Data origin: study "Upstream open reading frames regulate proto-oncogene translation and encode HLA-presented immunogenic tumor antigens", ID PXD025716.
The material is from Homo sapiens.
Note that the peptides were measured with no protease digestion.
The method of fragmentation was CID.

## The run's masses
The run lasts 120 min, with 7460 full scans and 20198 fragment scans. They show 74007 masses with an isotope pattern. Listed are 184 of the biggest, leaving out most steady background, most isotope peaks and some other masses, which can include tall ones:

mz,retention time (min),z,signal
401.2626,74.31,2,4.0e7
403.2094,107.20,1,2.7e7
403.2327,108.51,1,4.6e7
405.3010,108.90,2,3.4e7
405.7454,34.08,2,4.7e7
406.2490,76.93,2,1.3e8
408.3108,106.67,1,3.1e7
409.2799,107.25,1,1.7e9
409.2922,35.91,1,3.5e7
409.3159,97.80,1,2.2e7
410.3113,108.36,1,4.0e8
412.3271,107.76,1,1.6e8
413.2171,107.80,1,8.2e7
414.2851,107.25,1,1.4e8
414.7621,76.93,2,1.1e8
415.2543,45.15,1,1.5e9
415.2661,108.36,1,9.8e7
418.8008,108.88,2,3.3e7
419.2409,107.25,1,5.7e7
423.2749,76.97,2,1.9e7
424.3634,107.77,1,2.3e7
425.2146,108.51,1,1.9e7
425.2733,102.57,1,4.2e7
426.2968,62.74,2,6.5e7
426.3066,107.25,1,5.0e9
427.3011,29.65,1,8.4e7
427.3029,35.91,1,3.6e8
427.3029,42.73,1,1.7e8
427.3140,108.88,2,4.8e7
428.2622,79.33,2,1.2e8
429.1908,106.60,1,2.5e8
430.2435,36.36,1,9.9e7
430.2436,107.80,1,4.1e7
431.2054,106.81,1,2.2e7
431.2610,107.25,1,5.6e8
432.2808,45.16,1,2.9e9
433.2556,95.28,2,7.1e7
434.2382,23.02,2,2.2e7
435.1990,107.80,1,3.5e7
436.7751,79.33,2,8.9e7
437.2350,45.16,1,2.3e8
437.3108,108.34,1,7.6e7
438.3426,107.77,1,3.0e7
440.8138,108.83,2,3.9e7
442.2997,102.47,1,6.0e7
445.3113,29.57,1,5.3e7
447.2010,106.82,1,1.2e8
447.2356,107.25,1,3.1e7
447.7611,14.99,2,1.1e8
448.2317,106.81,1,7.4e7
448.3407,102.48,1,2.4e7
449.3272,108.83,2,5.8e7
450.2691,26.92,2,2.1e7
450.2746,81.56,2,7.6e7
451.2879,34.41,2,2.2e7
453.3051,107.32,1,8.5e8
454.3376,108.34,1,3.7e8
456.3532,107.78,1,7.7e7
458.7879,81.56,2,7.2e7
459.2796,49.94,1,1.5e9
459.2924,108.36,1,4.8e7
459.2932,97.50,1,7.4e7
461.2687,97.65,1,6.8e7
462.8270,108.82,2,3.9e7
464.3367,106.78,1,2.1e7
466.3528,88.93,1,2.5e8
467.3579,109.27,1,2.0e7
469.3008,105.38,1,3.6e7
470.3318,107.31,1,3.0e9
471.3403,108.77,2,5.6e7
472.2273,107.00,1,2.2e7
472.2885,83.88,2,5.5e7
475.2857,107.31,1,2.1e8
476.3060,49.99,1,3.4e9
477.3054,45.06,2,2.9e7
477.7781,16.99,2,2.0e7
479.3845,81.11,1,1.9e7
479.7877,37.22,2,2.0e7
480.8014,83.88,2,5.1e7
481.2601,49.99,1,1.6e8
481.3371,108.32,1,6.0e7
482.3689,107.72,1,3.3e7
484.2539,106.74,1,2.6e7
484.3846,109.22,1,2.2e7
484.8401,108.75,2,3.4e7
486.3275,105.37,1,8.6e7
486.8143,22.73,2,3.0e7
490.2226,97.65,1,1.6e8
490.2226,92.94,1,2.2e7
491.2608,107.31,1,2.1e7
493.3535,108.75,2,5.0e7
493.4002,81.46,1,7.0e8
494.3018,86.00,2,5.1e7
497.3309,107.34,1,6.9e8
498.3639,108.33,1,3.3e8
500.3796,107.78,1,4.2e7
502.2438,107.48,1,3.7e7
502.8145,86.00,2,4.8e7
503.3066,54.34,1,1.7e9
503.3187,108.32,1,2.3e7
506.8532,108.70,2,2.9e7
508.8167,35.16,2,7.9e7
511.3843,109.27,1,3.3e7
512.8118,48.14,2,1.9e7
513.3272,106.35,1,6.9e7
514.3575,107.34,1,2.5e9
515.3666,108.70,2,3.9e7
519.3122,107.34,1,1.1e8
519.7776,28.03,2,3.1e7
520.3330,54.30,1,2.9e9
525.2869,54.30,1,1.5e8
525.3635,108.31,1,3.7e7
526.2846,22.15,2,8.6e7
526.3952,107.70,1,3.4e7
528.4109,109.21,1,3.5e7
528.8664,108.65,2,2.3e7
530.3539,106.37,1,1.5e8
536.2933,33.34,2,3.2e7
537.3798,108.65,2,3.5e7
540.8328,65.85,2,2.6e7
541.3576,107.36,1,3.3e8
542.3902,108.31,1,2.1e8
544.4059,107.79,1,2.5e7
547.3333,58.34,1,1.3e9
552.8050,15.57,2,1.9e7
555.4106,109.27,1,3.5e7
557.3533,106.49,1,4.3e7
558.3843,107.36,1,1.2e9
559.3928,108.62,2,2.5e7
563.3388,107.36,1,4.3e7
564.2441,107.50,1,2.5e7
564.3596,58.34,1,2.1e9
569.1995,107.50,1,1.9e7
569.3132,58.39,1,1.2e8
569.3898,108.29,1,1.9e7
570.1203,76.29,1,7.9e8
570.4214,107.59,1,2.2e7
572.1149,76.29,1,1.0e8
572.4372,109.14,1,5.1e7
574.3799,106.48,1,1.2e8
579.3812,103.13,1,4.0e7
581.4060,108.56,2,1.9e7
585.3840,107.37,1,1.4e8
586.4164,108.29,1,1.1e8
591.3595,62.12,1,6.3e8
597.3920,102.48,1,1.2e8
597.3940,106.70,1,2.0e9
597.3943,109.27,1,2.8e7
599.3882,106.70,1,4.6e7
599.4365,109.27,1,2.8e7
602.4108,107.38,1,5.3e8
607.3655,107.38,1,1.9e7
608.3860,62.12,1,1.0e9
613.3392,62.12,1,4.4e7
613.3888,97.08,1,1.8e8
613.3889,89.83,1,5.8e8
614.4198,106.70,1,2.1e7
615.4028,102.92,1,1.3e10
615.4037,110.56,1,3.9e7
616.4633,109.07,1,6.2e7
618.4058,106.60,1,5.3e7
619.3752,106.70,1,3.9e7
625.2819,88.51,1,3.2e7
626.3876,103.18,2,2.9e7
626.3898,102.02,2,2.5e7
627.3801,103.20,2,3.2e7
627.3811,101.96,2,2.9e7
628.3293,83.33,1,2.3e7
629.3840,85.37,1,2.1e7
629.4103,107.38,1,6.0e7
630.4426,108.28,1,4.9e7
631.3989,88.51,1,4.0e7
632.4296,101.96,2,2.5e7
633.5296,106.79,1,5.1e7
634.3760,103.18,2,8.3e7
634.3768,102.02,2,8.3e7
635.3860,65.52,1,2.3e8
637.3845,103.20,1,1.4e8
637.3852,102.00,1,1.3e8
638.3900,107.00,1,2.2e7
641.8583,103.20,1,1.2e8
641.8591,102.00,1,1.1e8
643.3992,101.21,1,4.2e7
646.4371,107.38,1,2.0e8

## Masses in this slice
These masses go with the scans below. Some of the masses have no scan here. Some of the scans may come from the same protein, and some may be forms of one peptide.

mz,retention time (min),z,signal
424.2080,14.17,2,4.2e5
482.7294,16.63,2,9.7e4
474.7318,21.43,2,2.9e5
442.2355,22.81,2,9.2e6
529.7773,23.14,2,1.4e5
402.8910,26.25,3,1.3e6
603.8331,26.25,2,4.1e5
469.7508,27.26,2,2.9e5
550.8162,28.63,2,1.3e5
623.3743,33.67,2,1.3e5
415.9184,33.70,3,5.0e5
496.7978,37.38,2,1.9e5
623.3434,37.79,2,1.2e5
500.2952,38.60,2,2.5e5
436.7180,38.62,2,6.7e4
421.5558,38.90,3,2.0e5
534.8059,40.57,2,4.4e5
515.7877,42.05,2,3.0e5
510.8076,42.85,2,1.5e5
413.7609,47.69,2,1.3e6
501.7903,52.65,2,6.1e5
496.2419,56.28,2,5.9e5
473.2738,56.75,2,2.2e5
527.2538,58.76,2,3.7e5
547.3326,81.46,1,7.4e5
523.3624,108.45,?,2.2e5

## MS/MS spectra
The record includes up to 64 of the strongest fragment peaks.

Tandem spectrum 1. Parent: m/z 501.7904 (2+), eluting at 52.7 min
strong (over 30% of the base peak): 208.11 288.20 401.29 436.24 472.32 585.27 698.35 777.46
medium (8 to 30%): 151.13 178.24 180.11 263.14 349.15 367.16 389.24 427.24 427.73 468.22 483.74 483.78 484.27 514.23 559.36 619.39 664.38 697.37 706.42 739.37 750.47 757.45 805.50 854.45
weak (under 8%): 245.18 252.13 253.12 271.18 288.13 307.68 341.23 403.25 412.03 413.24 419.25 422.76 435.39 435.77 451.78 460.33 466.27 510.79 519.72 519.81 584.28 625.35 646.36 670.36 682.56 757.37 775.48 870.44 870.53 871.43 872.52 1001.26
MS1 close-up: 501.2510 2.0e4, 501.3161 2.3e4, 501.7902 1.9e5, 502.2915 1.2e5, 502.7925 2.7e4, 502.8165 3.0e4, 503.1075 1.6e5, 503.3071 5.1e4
Fragment annotation: 288.20 (y2) | 401.29 (y3) | 472.32 (y4) | 619.39 (y5) | 706.42 (y6) | 777.46 (y7) | 389.24 (y7^2) | 436.24 (b8^2) | 271.18 (y2-NH3) | 208.11 (b2-H2O) | 367.16 (b4-NH3) | 514.23 (b5-NH3) | 584.28 (b6-H2O) | 585.27 (b6-NH3) | 697.37 (b7-H2O) | 698.35 (b7-NH3) | 854.45 (b8-NH3) | 427.24 (b8-H2O^2) | 427.73 (b8-NH3^2) | 341.23 (internal-AIR)
Proposed peptide: QPASFAIRL
Confidence: 99%
From: Filamin-B (FLNB, O75369)

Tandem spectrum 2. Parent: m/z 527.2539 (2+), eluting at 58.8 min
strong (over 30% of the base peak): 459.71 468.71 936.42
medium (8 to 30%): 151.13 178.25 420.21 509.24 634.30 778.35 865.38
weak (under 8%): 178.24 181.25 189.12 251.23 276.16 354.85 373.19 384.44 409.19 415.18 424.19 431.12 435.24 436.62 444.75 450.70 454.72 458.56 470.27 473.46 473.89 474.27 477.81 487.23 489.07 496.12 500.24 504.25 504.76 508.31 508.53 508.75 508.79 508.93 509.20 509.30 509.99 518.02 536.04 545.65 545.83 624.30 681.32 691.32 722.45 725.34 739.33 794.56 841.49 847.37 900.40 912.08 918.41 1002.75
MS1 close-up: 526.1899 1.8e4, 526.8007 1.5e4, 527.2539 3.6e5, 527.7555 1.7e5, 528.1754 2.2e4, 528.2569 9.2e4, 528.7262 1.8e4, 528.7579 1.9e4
Fragment annotation: 189.12 (y2) | 276.16 (y3) | 420.21 (y5) | 624.30 (y7) | 681.32 (y8) | 373.19 (b4) | 487.23 (b6) | 634.30 (b7) | 691.32 (b8) | 778.35 (b9) | 865.38 (b10) | 936.42 (b11) | 847.37 (b10-H2O) | 918.41 (b11-H2O) | 409.19 (internal-FGGF)
Proposed peptide: APGFGGFGSSAV
Confidence: 99%
From: Coatomer subunit delta (ARCN1, P48444)

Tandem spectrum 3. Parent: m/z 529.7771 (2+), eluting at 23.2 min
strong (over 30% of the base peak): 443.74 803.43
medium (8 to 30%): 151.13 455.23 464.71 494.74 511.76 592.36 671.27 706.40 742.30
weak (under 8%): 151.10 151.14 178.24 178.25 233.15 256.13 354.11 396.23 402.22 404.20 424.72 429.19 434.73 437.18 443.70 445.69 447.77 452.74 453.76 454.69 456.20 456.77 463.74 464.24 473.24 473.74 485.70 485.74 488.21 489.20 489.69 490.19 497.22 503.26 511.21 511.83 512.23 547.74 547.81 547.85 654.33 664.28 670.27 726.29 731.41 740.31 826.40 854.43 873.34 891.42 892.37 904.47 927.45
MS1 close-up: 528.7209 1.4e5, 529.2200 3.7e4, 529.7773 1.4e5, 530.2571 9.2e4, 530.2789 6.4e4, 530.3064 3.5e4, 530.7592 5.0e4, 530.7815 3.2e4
Fragment annotation: 233.15 (y2) | 803.43 (y7) | 402.22 (y7^2) | 904.47 (y8) | 452.74 (y8^2) | 256.13 (b3) | 826.40 (b8) | 927.45 (b9) | 464.24 (b9^2) | 443.74 (y8-H2O^2) | 455.23 (b9-H2O^2)
Proposed peptide: GPTPSRTETL
Confidence: 90%
From: Treacle protein (TCOF1, Q13428)

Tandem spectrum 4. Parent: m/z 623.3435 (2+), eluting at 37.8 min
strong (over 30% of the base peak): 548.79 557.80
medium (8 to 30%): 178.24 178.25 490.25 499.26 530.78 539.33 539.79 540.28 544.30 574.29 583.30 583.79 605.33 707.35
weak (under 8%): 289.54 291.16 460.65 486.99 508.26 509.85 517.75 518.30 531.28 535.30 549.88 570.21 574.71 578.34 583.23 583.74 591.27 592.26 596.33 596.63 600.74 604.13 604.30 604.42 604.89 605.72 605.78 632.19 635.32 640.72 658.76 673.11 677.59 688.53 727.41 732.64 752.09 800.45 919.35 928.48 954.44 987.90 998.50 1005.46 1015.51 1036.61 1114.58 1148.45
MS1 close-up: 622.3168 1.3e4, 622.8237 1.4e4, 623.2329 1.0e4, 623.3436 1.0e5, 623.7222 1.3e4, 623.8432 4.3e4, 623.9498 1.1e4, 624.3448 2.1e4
Fragment annotation: 707.35 (y7) | 539.33 (b5) | 727.41 (b7) | 928.48 (b9) | 1015.51 (b10) | 508.26 (b10^2) | 1114.58 (b11) | 557.80 (b11^2) | 998.50 (b10-NH3) | 499.26 (b10-H2O^2) | 548.79 (b11-H2O^2)
Proposed peptide: TPRLASTNSSVL
Confidence: 90%
From: Treacle protein (TCOF1, Q13428)

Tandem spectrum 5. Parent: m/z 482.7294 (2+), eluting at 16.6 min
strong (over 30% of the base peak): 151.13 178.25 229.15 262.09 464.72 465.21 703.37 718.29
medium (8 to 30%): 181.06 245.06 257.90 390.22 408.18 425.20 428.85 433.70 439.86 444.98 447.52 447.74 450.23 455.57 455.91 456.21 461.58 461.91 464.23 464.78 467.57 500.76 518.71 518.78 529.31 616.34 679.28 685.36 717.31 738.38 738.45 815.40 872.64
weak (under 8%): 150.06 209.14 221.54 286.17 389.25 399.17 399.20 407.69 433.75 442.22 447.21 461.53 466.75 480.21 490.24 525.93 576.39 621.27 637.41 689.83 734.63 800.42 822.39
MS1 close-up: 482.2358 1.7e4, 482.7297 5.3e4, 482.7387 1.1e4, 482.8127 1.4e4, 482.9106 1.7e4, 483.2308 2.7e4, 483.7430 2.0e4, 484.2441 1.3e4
Fragment annotation: 229.15 (y2) | 286.17 (y3) | 529.31 (y5) | 616.34 (y6) | 703.37 (y7) | 262.09 (b2) | 679.28 (b6) | 685.36 (y7-H2O) | 245.06 (b2-NH3) | 718.29 (b7-H2O) | 408.18 (b8-H2O^2)
Proposed peptide: NM[+15.9949]SSSRGPL
Confidence: 99%
From: RNA-binding motif protein, X chromosome (RBMX, P38159) (or a close relative)

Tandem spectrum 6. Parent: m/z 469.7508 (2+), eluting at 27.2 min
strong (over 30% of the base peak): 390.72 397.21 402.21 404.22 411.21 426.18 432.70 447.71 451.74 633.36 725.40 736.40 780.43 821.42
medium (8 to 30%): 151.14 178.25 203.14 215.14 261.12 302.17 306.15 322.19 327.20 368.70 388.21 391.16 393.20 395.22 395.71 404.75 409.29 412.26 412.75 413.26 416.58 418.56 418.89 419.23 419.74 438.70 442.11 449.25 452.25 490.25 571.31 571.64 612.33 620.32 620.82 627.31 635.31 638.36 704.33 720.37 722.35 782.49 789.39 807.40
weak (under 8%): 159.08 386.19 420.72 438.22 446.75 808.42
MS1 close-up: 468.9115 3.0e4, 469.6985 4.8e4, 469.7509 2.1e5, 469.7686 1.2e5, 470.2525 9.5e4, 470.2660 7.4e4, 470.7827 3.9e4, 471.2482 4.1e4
Fragment annotation: 393.20 (y4) | 490.25 (y5) | 627.31 (y6) | 419.23 (y8^2) | 449.25 (b4) | 720.37 (b7) | 807.40 (b8) | 789.39 (b8-H2O)
Proposed peptide: TPIHPSSSL
Confidence: 90%
From: Endothelial transcription factor GATA-2 (GATA2, P23769)

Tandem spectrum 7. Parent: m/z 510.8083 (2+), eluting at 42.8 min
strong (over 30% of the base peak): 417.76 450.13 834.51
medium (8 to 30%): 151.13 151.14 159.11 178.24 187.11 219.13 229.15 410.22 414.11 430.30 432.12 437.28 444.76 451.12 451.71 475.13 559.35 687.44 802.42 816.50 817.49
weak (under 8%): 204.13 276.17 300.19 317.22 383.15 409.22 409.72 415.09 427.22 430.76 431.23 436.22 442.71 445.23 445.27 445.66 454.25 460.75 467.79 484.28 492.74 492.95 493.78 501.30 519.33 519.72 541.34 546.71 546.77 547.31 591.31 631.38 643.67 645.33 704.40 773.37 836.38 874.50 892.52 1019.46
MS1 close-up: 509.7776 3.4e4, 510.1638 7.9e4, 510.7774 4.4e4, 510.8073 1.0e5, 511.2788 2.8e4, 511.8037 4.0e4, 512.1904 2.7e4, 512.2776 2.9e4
Fragment annotation: 204.13 (y2) | 317.22 (y3) | 430.30 (y4) | 559.35 (y5) | 687.44 (y6) | 834.51 (y7) | 417.76 (y7^2) | 187.11 (b2) | 591.31 (b5) | 704.40 (b6) | 817.49 (b7) | 874.50 (b8) | 300.19 (y3-NH3) | 541.34 (y5-H2O) | 816.50 (y7-H2O) | 159.11 (a2) | 276.17 (internal-FK)
Proposed peptide: SVFKELLGK
Confidence: 99%
From: Rho GTPase-activating protein 4 (ARHGAP4, P98171)

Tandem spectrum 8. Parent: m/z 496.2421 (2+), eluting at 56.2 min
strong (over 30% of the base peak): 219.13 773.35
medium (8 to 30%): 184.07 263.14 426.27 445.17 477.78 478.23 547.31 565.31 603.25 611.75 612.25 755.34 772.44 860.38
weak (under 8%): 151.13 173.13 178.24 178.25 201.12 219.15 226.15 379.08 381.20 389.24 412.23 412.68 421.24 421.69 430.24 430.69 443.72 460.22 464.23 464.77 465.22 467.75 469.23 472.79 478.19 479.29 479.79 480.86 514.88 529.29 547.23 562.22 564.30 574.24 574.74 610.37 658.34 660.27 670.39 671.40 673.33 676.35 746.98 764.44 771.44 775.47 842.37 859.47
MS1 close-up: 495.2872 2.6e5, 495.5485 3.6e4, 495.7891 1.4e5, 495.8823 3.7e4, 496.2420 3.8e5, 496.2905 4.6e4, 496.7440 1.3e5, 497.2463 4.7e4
Fragment annotation: 219.13 (y2) | 389.24 (y4) | 547.31 (y6) | 676.35 (y7) | 445.17 (b4) | 603.25 (b6) | 660.27 (b7) | 773.35 (b8) | 860.38 (b9) | 201.12 (y2-H2O) | 658.34 (y7-H2O) | 755.34 (b8-H2O) | 842.37 (b9-H2O)
Proposed peptide: SPMEGTGISL
Confidence: 99%
From: Nuclear receptor coactivator 1 (NCOA1, Q15788)
Likely co-fragmented peptide: KPSLPFTSL, 2+, precursor 495.29. Ions: 226.15 (b2) | 426.27 (b4) | 564.30 (y5) | 670.39 (b6) | 771.44 (b7)

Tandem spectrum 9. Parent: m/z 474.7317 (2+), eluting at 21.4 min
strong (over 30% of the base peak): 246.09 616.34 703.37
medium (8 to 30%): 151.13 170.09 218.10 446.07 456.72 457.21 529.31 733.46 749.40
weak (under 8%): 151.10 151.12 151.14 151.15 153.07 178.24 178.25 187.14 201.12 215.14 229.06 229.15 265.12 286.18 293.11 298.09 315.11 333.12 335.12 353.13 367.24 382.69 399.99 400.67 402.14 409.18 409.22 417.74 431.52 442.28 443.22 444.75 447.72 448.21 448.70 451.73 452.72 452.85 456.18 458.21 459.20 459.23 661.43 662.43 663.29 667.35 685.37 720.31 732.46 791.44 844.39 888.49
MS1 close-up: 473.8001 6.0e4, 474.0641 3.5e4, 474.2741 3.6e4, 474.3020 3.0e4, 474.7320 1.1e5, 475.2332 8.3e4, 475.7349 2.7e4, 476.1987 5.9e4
Against scan 5, this peptide measures about 16.00 Da lighter. Shared peaks include scan 5's y2, y3, y5, y6 and y7. Shifted by that mass: scan 5's b2 to 246.09, b6 to 663.29.
Fragment annotation: 229.15 (y2) | 286.18 (y3) | 442.28 (y4) | 529.31 (y5) | 616.34 (y6) | 703.37 (y7) | 246.09 (b2) | 333.12 (b3) | 663.29 (b6) | 720.31 (b7) | 409.18 (b8^2) | 685.37 (y7-H2O) | 229.06 (b2-NH3) | 315.11 (b3-H2O) | 402.14 (b4-H2O) | 400.67 (b8-NH3^2) | 218.10 (a2)
Proposed peptide: NMSSSRGPL
Confidence: 99%
From: RNA-binding motif protein, X chromosome (RBMX, P38159) (or a close relative)

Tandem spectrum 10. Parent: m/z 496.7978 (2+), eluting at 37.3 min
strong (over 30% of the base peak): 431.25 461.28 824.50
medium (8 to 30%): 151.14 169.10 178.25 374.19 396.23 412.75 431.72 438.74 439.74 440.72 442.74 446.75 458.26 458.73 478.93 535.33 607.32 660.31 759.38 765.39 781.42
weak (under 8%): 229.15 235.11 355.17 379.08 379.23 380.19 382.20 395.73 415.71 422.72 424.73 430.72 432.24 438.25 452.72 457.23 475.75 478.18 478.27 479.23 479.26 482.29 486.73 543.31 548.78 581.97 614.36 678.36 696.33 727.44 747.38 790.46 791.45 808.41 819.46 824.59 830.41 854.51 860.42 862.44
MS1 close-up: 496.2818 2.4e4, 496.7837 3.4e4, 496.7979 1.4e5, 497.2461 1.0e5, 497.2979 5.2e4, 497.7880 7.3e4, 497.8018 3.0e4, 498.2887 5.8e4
Fragment annotation: 458.26 (y5) | 614.36 (y6) | 727.44 (y7) | 824.50 (y8) | 412.75 (y8^2) | 461.28 (y9^2) | 169.10 (b2) | 379.23 (b4) | 535.33 (b5) | 790.46 (b8) | 395.73 (b8^2) | 431.25 (b9^2)
Proposed peptide: APPLRPSAAL
Confidence: 99%
From: Rho guanine nucleotide exchange factor 6 (ARHGEF6, Q15052) (or a close relative)

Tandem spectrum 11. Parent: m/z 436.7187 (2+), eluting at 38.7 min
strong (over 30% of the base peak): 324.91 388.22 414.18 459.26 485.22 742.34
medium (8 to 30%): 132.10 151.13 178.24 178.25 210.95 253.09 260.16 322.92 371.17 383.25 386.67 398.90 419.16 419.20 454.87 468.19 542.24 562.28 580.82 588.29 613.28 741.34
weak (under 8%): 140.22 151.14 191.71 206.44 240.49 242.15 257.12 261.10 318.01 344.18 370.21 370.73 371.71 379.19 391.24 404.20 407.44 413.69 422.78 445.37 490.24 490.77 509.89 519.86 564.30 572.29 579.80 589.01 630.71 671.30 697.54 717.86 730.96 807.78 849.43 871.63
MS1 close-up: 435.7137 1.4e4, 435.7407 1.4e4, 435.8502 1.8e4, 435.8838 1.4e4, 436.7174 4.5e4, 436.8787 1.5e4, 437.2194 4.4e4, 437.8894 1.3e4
Fragment annotation: 132.10 (y1) | 260.16 (y2) | 388.22 (y4) | 459.26 (y5) | 414.18 (b4) | 485.22 (b5) | 542.24 (b6) | 613.28 (b7) | 741.34 (b8) | 242.15 (y2-H2O) | 370.21 (y4-H2O) | 468.19 (b5-NH3) | 257.12 (internal-GAQ)
Proposed peptide: GPQMAGAQL
Confidence: 99%
From: Protein transport protein Sec24D (SEC24D, O94855)

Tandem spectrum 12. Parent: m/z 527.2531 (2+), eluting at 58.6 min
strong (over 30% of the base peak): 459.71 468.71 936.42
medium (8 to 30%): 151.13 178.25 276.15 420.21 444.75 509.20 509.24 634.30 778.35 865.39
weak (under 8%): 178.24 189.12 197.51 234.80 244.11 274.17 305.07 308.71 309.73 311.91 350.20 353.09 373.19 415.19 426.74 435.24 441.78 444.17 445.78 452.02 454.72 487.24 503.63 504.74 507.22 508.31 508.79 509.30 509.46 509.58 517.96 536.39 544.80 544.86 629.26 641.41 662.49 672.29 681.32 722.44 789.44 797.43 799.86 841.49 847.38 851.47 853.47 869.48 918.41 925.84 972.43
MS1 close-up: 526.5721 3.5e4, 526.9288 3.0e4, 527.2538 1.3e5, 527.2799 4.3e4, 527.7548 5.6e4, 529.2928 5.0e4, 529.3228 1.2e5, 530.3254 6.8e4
The same precursor as scan 2 and at about the same time. Recurring here: scan 2's b7, b9, b10, b11, y2, y3, y5 and y8.
Fragment annotation: 189.12 (y2) | 276.15 (y3) | 420.21 (y5) | 681.32 (y8) | 373.19 (b4) | 634.30 (b7) | 778.35 (b9) | 865.39 (b10) | 936.42 (b11) | 847.38 (b10-H2O) | 918.41 (b11-H2O)
Proposed peptide: APGFGGFGSSAV
Confidence: 99%
From: Coatomer subunit delta (ARCN1, P48444)

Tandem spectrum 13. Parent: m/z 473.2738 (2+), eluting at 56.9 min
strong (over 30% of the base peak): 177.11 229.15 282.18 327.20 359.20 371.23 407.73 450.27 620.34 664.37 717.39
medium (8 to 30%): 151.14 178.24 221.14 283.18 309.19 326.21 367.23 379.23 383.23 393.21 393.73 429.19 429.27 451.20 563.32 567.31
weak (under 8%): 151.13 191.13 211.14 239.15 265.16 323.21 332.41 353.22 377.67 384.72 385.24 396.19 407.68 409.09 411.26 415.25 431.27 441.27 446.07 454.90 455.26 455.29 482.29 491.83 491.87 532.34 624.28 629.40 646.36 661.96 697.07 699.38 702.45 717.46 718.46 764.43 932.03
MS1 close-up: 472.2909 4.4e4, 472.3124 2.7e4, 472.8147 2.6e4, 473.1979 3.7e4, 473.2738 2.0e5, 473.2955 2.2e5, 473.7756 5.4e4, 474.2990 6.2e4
Fragment annotation: 229.15 (y2) | 326.21 (y3) | 383.23 (y4) | 567.31 (y6) | 664.37 (y7) | 211.14 (b2) | 282.18 (b3) | 379.23 (b4) | 563.32 (b6) | 620.34 (b7) | 717.39 (b8) | 646.36 (y7-H2O) | 699.38 (b8-H2O)
Proposed peptide: LPAPPSGPPI
Confidence: 98%
From: Protein PRRC1 (PRRC1, Q96M27)

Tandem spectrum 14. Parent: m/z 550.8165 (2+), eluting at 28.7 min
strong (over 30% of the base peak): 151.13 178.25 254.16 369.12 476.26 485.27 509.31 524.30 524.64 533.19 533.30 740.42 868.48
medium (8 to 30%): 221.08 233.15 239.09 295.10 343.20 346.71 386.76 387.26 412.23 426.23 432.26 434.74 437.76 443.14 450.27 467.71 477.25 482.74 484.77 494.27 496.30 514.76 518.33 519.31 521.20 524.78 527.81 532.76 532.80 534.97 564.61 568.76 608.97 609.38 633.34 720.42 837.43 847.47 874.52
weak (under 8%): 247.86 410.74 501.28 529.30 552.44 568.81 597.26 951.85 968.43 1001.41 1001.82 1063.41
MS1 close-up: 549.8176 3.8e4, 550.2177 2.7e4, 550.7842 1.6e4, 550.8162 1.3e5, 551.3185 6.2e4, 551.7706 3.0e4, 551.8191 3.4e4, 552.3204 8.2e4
Fragment annotation: 233.15 (y2) | 847.47 (y7) | 254.16 (b2) | 496.30 (b4) | 609.38 (b5) | 740.42 (b6) | 868.48 (b7) | 434.74 (b7^2) | 485.27 (b8^2) | 343.20 (y3-H2O) | 426.23 (b7-NH3^2) | 476.26 (b8-H2O^2)
Proposed peptide: RPKNLMQTL
Confidence: 95%
From: PALM2-AKAP2 fusion protein (PALM2AKAP2, Q9Y2D5)

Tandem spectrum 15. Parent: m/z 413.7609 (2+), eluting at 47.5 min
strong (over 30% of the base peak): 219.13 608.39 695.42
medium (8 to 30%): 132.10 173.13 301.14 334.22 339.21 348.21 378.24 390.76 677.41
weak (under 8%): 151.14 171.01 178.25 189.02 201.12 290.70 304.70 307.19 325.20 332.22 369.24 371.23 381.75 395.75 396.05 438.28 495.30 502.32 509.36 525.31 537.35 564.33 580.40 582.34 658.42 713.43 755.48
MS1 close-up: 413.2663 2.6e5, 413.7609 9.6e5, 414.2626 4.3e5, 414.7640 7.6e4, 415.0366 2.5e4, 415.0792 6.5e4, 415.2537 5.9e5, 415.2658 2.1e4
Fragment annotation: 132.10 (y1) | 219.13 (y2) | 332.22 (y3) | 502.32 (y5) | 658.42 (y6) | 755.48 (y7) | 378.24 (y7^2) | 325.20 (b3) | 438.28 (b4) | 495.30 (b5) | 608.39 (b6) | 304.70 (b6^2) | 695.42 (b7) | 348.21 (b7^2) | 201.12 (y2-H2O) | 371.23 (y4-H2O) | 369.24 (y7-H2O^2) | 307.19 (b3-H2O) | 677.41 (b7-H2O) | 339.21 (b7-H2O^2) | 580.40 (a6) | 537.35 (internal-PRLGI)
Proposed peptide: APRLGISL
Confidence: 99%
From: Cytoplasmic tRNA 2-thiolation protein 1 (CTU1, Q7Z7A3)

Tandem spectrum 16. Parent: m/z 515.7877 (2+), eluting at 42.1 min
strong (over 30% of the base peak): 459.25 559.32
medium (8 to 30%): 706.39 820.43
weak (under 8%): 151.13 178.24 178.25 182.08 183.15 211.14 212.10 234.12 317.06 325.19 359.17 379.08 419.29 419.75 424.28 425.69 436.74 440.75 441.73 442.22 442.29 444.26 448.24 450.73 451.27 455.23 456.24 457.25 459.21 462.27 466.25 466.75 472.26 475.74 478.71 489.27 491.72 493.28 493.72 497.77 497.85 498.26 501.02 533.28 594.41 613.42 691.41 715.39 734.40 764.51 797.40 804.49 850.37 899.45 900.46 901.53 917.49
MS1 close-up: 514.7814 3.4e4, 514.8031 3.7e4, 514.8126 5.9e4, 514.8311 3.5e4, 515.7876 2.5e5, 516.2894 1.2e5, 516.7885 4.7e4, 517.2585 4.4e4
Fragment annotation: 462.27 (y4) | 559.32 (y5) | 706.39 (y6) | 820.43 (y7) | 917.49 (y8) | 459.25 (y8^2) | 211.14 (b2) | 325.19 (b3) | 472.26 (b4) | 457.25 (b8^2) | 444.26 (y4-H2O) | 900.46 (y8-NH3) | 450.73 (y8-NH3^2) | 455.23 (b4-NH3) | 448.24 (b8-H2O^2) | 183.15 (a2) | 212.10 (internal-PN) | 359.17 (internal-PNF)
Proposed peptide: IPNFPRSTV
Confidence: 99%
From: Purine nucleoside phosphorylase (PNP, P00491)

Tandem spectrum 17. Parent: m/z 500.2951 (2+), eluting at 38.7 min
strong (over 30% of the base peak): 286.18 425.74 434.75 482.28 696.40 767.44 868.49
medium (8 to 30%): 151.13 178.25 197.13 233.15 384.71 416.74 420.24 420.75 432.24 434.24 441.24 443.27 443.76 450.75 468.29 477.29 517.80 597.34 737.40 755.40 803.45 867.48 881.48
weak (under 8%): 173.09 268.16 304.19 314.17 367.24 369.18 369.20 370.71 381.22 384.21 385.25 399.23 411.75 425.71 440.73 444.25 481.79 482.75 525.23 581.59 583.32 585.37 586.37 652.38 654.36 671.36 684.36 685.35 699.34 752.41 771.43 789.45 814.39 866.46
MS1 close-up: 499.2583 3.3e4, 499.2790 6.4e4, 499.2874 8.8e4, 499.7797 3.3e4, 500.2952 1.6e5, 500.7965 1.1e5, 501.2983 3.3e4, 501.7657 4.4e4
Fragment annotation: 233.15 (y2) | 304.19 (y3) | 789.45 (y7) | 443.76 (y8^2) | 367.24 (b3) | 597.34 (b5) | 696.40 (b6) | 767.44 (b7) | 868.49 (b8) | 434.75 (b8^2) | 286.18 (y3-H2O) | 385.25 (y4-H2O) | 771.43 (y7-H2O) | 425.74 (b8-H2O^2) | 173.09 (internal-AT) | 583.32 (internal-PRETV) | 654.36 (internal-PRETVA)
Proposed peptide: LPRETVATL
Confidence: 99%
From: KRAB-A domain-containing protein 2 (KRBA2, Q6ZNG9)

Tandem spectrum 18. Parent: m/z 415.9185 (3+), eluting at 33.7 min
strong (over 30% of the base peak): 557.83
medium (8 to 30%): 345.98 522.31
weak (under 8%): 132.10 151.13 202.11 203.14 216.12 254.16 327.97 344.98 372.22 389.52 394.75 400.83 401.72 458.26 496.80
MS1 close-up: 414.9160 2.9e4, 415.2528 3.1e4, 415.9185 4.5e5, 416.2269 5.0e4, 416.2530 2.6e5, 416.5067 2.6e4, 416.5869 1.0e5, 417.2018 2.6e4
Compared with scan 10, this peptide measures about 253.15 Da heavier. Shared peaks include scan 10's y5. Shifted by that mass, divided by the ion's charge: scan 10's b8^2 to 522.31 (b10^2 here), b9^2 to 557.83 (b11^2 here).
Fragment annotation: 132.10 (y1) | 203.14 (y2) | 458.26 (y5) | 496.80 (y10^2) | 254.16 (b2) | 394.75 (b7^2) | 522.31 (b10^2) | 557.83 (b11^2)
Proposed peptide: RPAPPLRPSAAL
Confidence: 90%
From: Rho guanine nucleotide exchange factor 6 (ARHGEF6, Q15052) (or a close relative)

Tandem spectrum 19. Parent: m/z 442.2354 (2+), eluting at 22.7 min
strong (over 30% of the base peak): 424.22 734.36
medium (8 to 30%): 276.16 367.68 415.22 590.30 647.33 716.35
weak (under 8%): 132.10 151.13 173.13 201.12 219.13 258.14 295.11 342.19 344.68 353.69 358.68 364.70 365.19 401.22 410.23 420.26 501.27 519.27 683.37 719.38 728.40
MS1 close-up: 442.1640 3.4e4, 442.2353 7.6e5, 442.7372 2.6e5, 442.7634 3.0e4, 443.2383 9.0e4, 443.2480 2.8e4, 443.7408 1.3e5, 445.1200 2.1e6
Fragment annotation: 132.10 (y1) | 219.13 (y2) | 276.16 (y3) | 501.27 (y6) | 201.12 (y2-H2O) | 258.14 (y3-H2O) | 365.19 (b3-H2O) | 519.27 (b5-H2O) | 590.30 (b6-H2O) | 647.33 (b7-H2O) | 734.36 (b8-H2O) | 367.68 (b8-H2O^2)
Proposed peptide: EPRPGAGSL
Confidence: 99%
From: 3-phosphoinositide-dependent protein kinase 1 (PDPK1, O15530) (or a close relative)

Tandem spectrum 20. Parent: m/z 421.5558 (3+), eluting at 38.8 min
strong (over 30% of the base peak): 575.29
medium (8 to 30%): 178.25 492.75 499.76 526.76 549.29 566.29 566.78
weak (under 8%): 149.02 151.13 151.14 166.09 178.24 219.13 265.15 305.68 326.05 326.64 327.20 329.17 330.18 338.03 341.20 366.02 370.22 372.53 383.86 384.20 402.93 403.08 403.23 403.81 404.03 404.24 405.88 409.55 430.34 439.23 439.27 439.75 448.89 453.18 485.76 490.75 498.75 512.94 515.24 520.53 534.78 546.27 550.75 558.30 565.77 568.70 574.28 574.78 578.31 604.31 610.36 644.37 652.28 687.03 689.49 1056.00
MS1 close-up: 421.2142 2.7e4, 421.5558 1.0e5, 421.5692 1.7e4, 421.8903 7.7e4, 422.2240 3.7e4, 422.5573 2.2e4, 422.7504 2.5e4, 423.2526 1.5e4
Fragment annotation: 166.09 (y1) | 265.15 (y2) | 604.31 (y5) | 526.76 (y8^2) | 575.29 (y9^2) | 383.86 (y9^3) | 330.18 (b5^2) | 499.76 (b8^2) | 549.29 (b9^2) | 566.29 (y9-H2O^2) | 566.78 (y9-NH3^2) | 490.75 (b8-H2O^2) | 546.27 (internal-PRYE) | 384.20 (y9^3+i)
Proposed peptide: LPRYETTHVF
Confidence: 99%
From: Histone acetyltransferase KAT2A (KAT2A, Q92830)

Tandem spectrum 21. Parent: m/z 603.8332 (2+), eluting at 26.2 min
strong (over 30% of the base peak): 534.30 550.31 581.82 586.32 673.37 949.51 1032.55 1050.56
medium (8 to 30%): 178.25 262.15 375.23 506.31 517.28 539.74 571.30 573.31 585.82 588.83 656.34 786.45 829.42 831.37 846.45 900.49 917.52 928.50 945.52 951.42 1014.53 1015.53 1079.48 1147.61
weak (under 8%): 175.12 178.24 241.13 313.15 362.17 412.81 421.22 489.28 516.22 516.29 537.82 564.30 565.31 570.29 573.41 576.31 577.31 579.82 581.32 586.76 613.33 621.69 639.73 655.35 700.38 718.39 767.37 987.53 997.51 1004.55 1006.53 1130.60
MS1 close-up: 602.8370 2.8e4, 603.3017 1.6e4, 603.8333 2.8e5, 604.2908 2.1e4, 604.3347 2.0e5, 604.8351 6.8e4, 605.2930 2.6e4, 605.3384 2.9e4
Fragment annotation: 175.12 (y1) | 262.15 (y2) | 489.28 (y4) | 576.31 (y5) | 673.37 (y6) | 786.45 (y7) | 949.51 (y8) | 1050.56 (y9) | 421.22 (b3) | 534.30 (b4) | 718.39 (b6) | 846.45 (b7) | 945.52 (b8) | 1032.55 (b9) | 655.35 (y6-H2O) | 656.34 (y6-NH3) | 241.13 (b2-NH3) | 516.29 (b4-H2O) | 517.28 (b4-NH3) | 700.38 (b6-H2O) | 829.42 (b7-NH3) | 928.50 (b8-NH3) | 1014.53 (b9-H2O) | 1015.53 (b9-NH3) | 506.31 (a4) | 917.52 (a8) | 1004.55 (a9) | 313.15 (internal-PSQ)
Proposed peptide: RTYLPSQVSR
Confidence: 99%
From: Coatomer subunit beta' (COPB2, P35606)

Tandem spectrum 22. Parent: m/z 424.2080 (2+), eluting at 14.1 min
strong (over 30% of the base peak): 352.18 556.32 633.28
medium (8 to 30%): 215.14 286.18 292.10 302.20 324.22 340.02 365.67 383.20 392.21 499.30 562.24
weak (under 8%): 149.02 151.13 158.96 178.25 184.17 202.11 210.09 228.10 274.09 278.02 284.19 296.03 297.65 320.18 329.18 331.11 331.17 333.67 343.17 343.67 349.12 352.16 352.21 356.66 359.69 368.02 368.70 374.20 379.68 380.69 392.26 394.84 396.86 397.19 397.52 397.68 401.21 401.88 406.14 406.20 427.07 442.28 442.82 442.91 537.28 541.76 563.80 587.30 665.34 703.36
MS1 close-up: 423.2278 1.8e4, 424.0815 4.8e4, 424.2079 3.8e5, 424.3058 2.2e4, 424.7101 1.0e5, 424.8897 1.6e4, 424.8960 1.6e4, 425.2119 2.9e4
Fragment annotation: 215.14 (y2) | 286.18 (y3) | 442.28 (y4) | 499.30 (y5) | 556.32 (y6) | 703.36 (y7) | 352.18 (y7^2) | 380.69 (y8^2) | 292.10 (b3) | 349.12 (b4) | 406.14 (b5) | 562.24 (b6) | 633.28 (b7) | 365.67 (b8^2) | 320.18 (y7-CH4SO^2) | 343.67 (y7-NH3^2) | 228.10 (b3-CH4SO) | 274.09 (b3-H2O) | 331.11 (b4-H2O) | 356.66 (b8-H2O^2) | 392.21 (precursor-CH4SO^2)
Proposed peptide: SGM[+15.9949]GGRAPV
Confidence: 99%
From: RNA-binding motif protein, X chromosome (RBMX, P38159)

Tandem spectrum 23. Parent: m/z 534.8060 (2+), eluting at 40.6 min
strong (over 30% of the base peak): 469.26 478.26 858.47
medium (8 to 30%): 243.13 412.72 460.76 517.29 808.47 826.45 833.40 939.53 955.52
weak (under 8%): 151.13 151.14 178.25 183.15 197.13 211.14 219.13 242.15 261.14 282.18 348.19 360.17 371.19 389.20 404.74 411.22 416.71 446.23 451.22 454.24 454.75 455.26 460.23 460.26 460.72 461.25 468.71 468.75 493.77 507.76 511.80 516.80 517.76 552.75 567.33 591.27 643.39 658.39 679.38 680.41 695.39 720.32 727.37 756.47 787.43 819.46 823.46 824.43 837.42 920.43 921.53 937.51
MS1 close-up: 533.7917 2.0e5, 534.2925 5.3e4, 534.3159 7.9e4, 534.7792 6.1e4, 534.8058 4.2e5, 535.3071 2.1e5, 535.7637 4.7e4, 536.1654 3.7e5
Fragment annotation: 261.14 (y2) | 389.20 (y3) | 658.39 (y5) | 787.43 (y6) | 858.47 (y7) | 955.52 (y8) | 478.26 (y8^2) | 211.14 (b2) | 282.18 (b3) | 411.22 (b4) | 567.33 (b5) | 680.41 (b6) | 808.47 (b7) | 404.74 (b7^2) | 937.51 (b8) | 469.26 (b8^2) | 243.13 (y2-H2O) | 371.19 (y3-H2O) | 460.26 (b8-H2O^2) | 183.15 (a2) | 242.15 (internal-IQ) | 454.24 (internal-PAER) | 695.39 (internal-PAERIQ)
Proposed peptide: LPAERIQEI
Confidence: 99%
From: Glycylpeptide N-tetradecanoyltransferase 1 (NMT1, P30419)

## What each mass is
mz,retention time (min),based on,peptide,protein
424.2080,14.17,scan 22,SGM[+15.9949]GGRAPV,RBMX
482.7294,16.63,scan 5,NM[+15.9949]SSSRGPL,RBMX (or a close relative)
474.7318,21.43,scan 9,NMSSSRGPL,RBMX (or a close relative)
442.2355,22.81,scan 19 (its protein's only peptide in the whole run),EPRPGAGSL,PDPK1 (or a close relative) (rests on one peptide)
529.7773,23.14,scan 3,GPTPSRTETL,TCOF1
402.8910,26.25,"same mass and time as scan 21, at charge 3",RTYLPSQVSR,COPB2
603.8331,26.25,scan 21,RTYLPSQVSR,COPB2
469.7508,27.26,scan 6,TPIHPSSSL,GATA2
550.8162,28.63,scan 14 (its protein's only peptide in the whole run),RPKNLMQTL,PALM2AKAP2 (rests on one peptide)
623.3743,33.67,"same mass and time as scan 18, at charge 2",RPAPPLRPSAAL,ARHGEF6 (or a close relative)
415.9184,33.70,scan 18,RPAPPLRPSAAL,ARHGEF6 (or a close relative)
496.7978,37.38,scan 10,APPLRPSAAL,ARHGEF6 (or a close relative)
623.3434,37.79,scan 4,TPRLASTNSSVL,TCOF1
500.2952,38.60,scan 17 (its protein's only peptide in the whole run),LPRETVATL,KRBA2 (rests on one peptide)
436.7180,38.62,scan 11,GPQMAGAQL,SEC24D
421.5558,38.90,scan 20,LPRYETTHVF,KAT2A
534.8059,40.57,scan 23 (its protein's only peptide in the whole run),LPAERIQEI,NMT1 (rests on one peptide)
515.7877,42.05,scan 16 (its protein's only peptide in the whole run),IPNFPRSTV,PNP (rests on one peptide)
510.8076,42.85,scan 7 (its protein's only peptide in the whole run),SVFKELLGK,ARHGAP4 (rests on one peptide)
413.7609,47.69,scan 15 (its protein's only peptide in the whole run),APRLGISL,CTU1 (rests on one peptide)
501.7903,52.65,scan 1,QPASFAIRL,FLNB
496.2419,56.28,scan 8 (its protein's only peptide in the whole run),SPMEGTGISL,NCOA1 (rests on one peptide)
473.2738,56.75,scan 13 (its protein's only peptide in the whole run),LPAPPSGPPI,PRRC1 (rests on one peptide)
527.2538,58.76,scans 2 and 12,APGFGGFGSSAV,ARCN1
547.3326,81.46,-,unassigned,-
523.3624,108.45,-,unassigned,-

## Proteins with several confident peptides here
- Scans 3 and 4: 2 peptides of Treacle protein (TCOF1, Q13428). These scans cover residues 102-113 and 1173-1182 of its 1488 residues.
- Scans 5, 9 and 22: 2 peptides of RNA-binding motif protein, X chromosome (RBMX, P38159). These scans cover residues 139-147 and 175-183 of its 391 residues. 1 of the peptides could also come from a close relative.
- Scans 10 and 18: 2 peptides of Rho guanine nucleotide exchange factor 6 (ARHGEF6, Q15052). These scans cover residues 595-606 of its 776 residues. Each could also come from a close relative.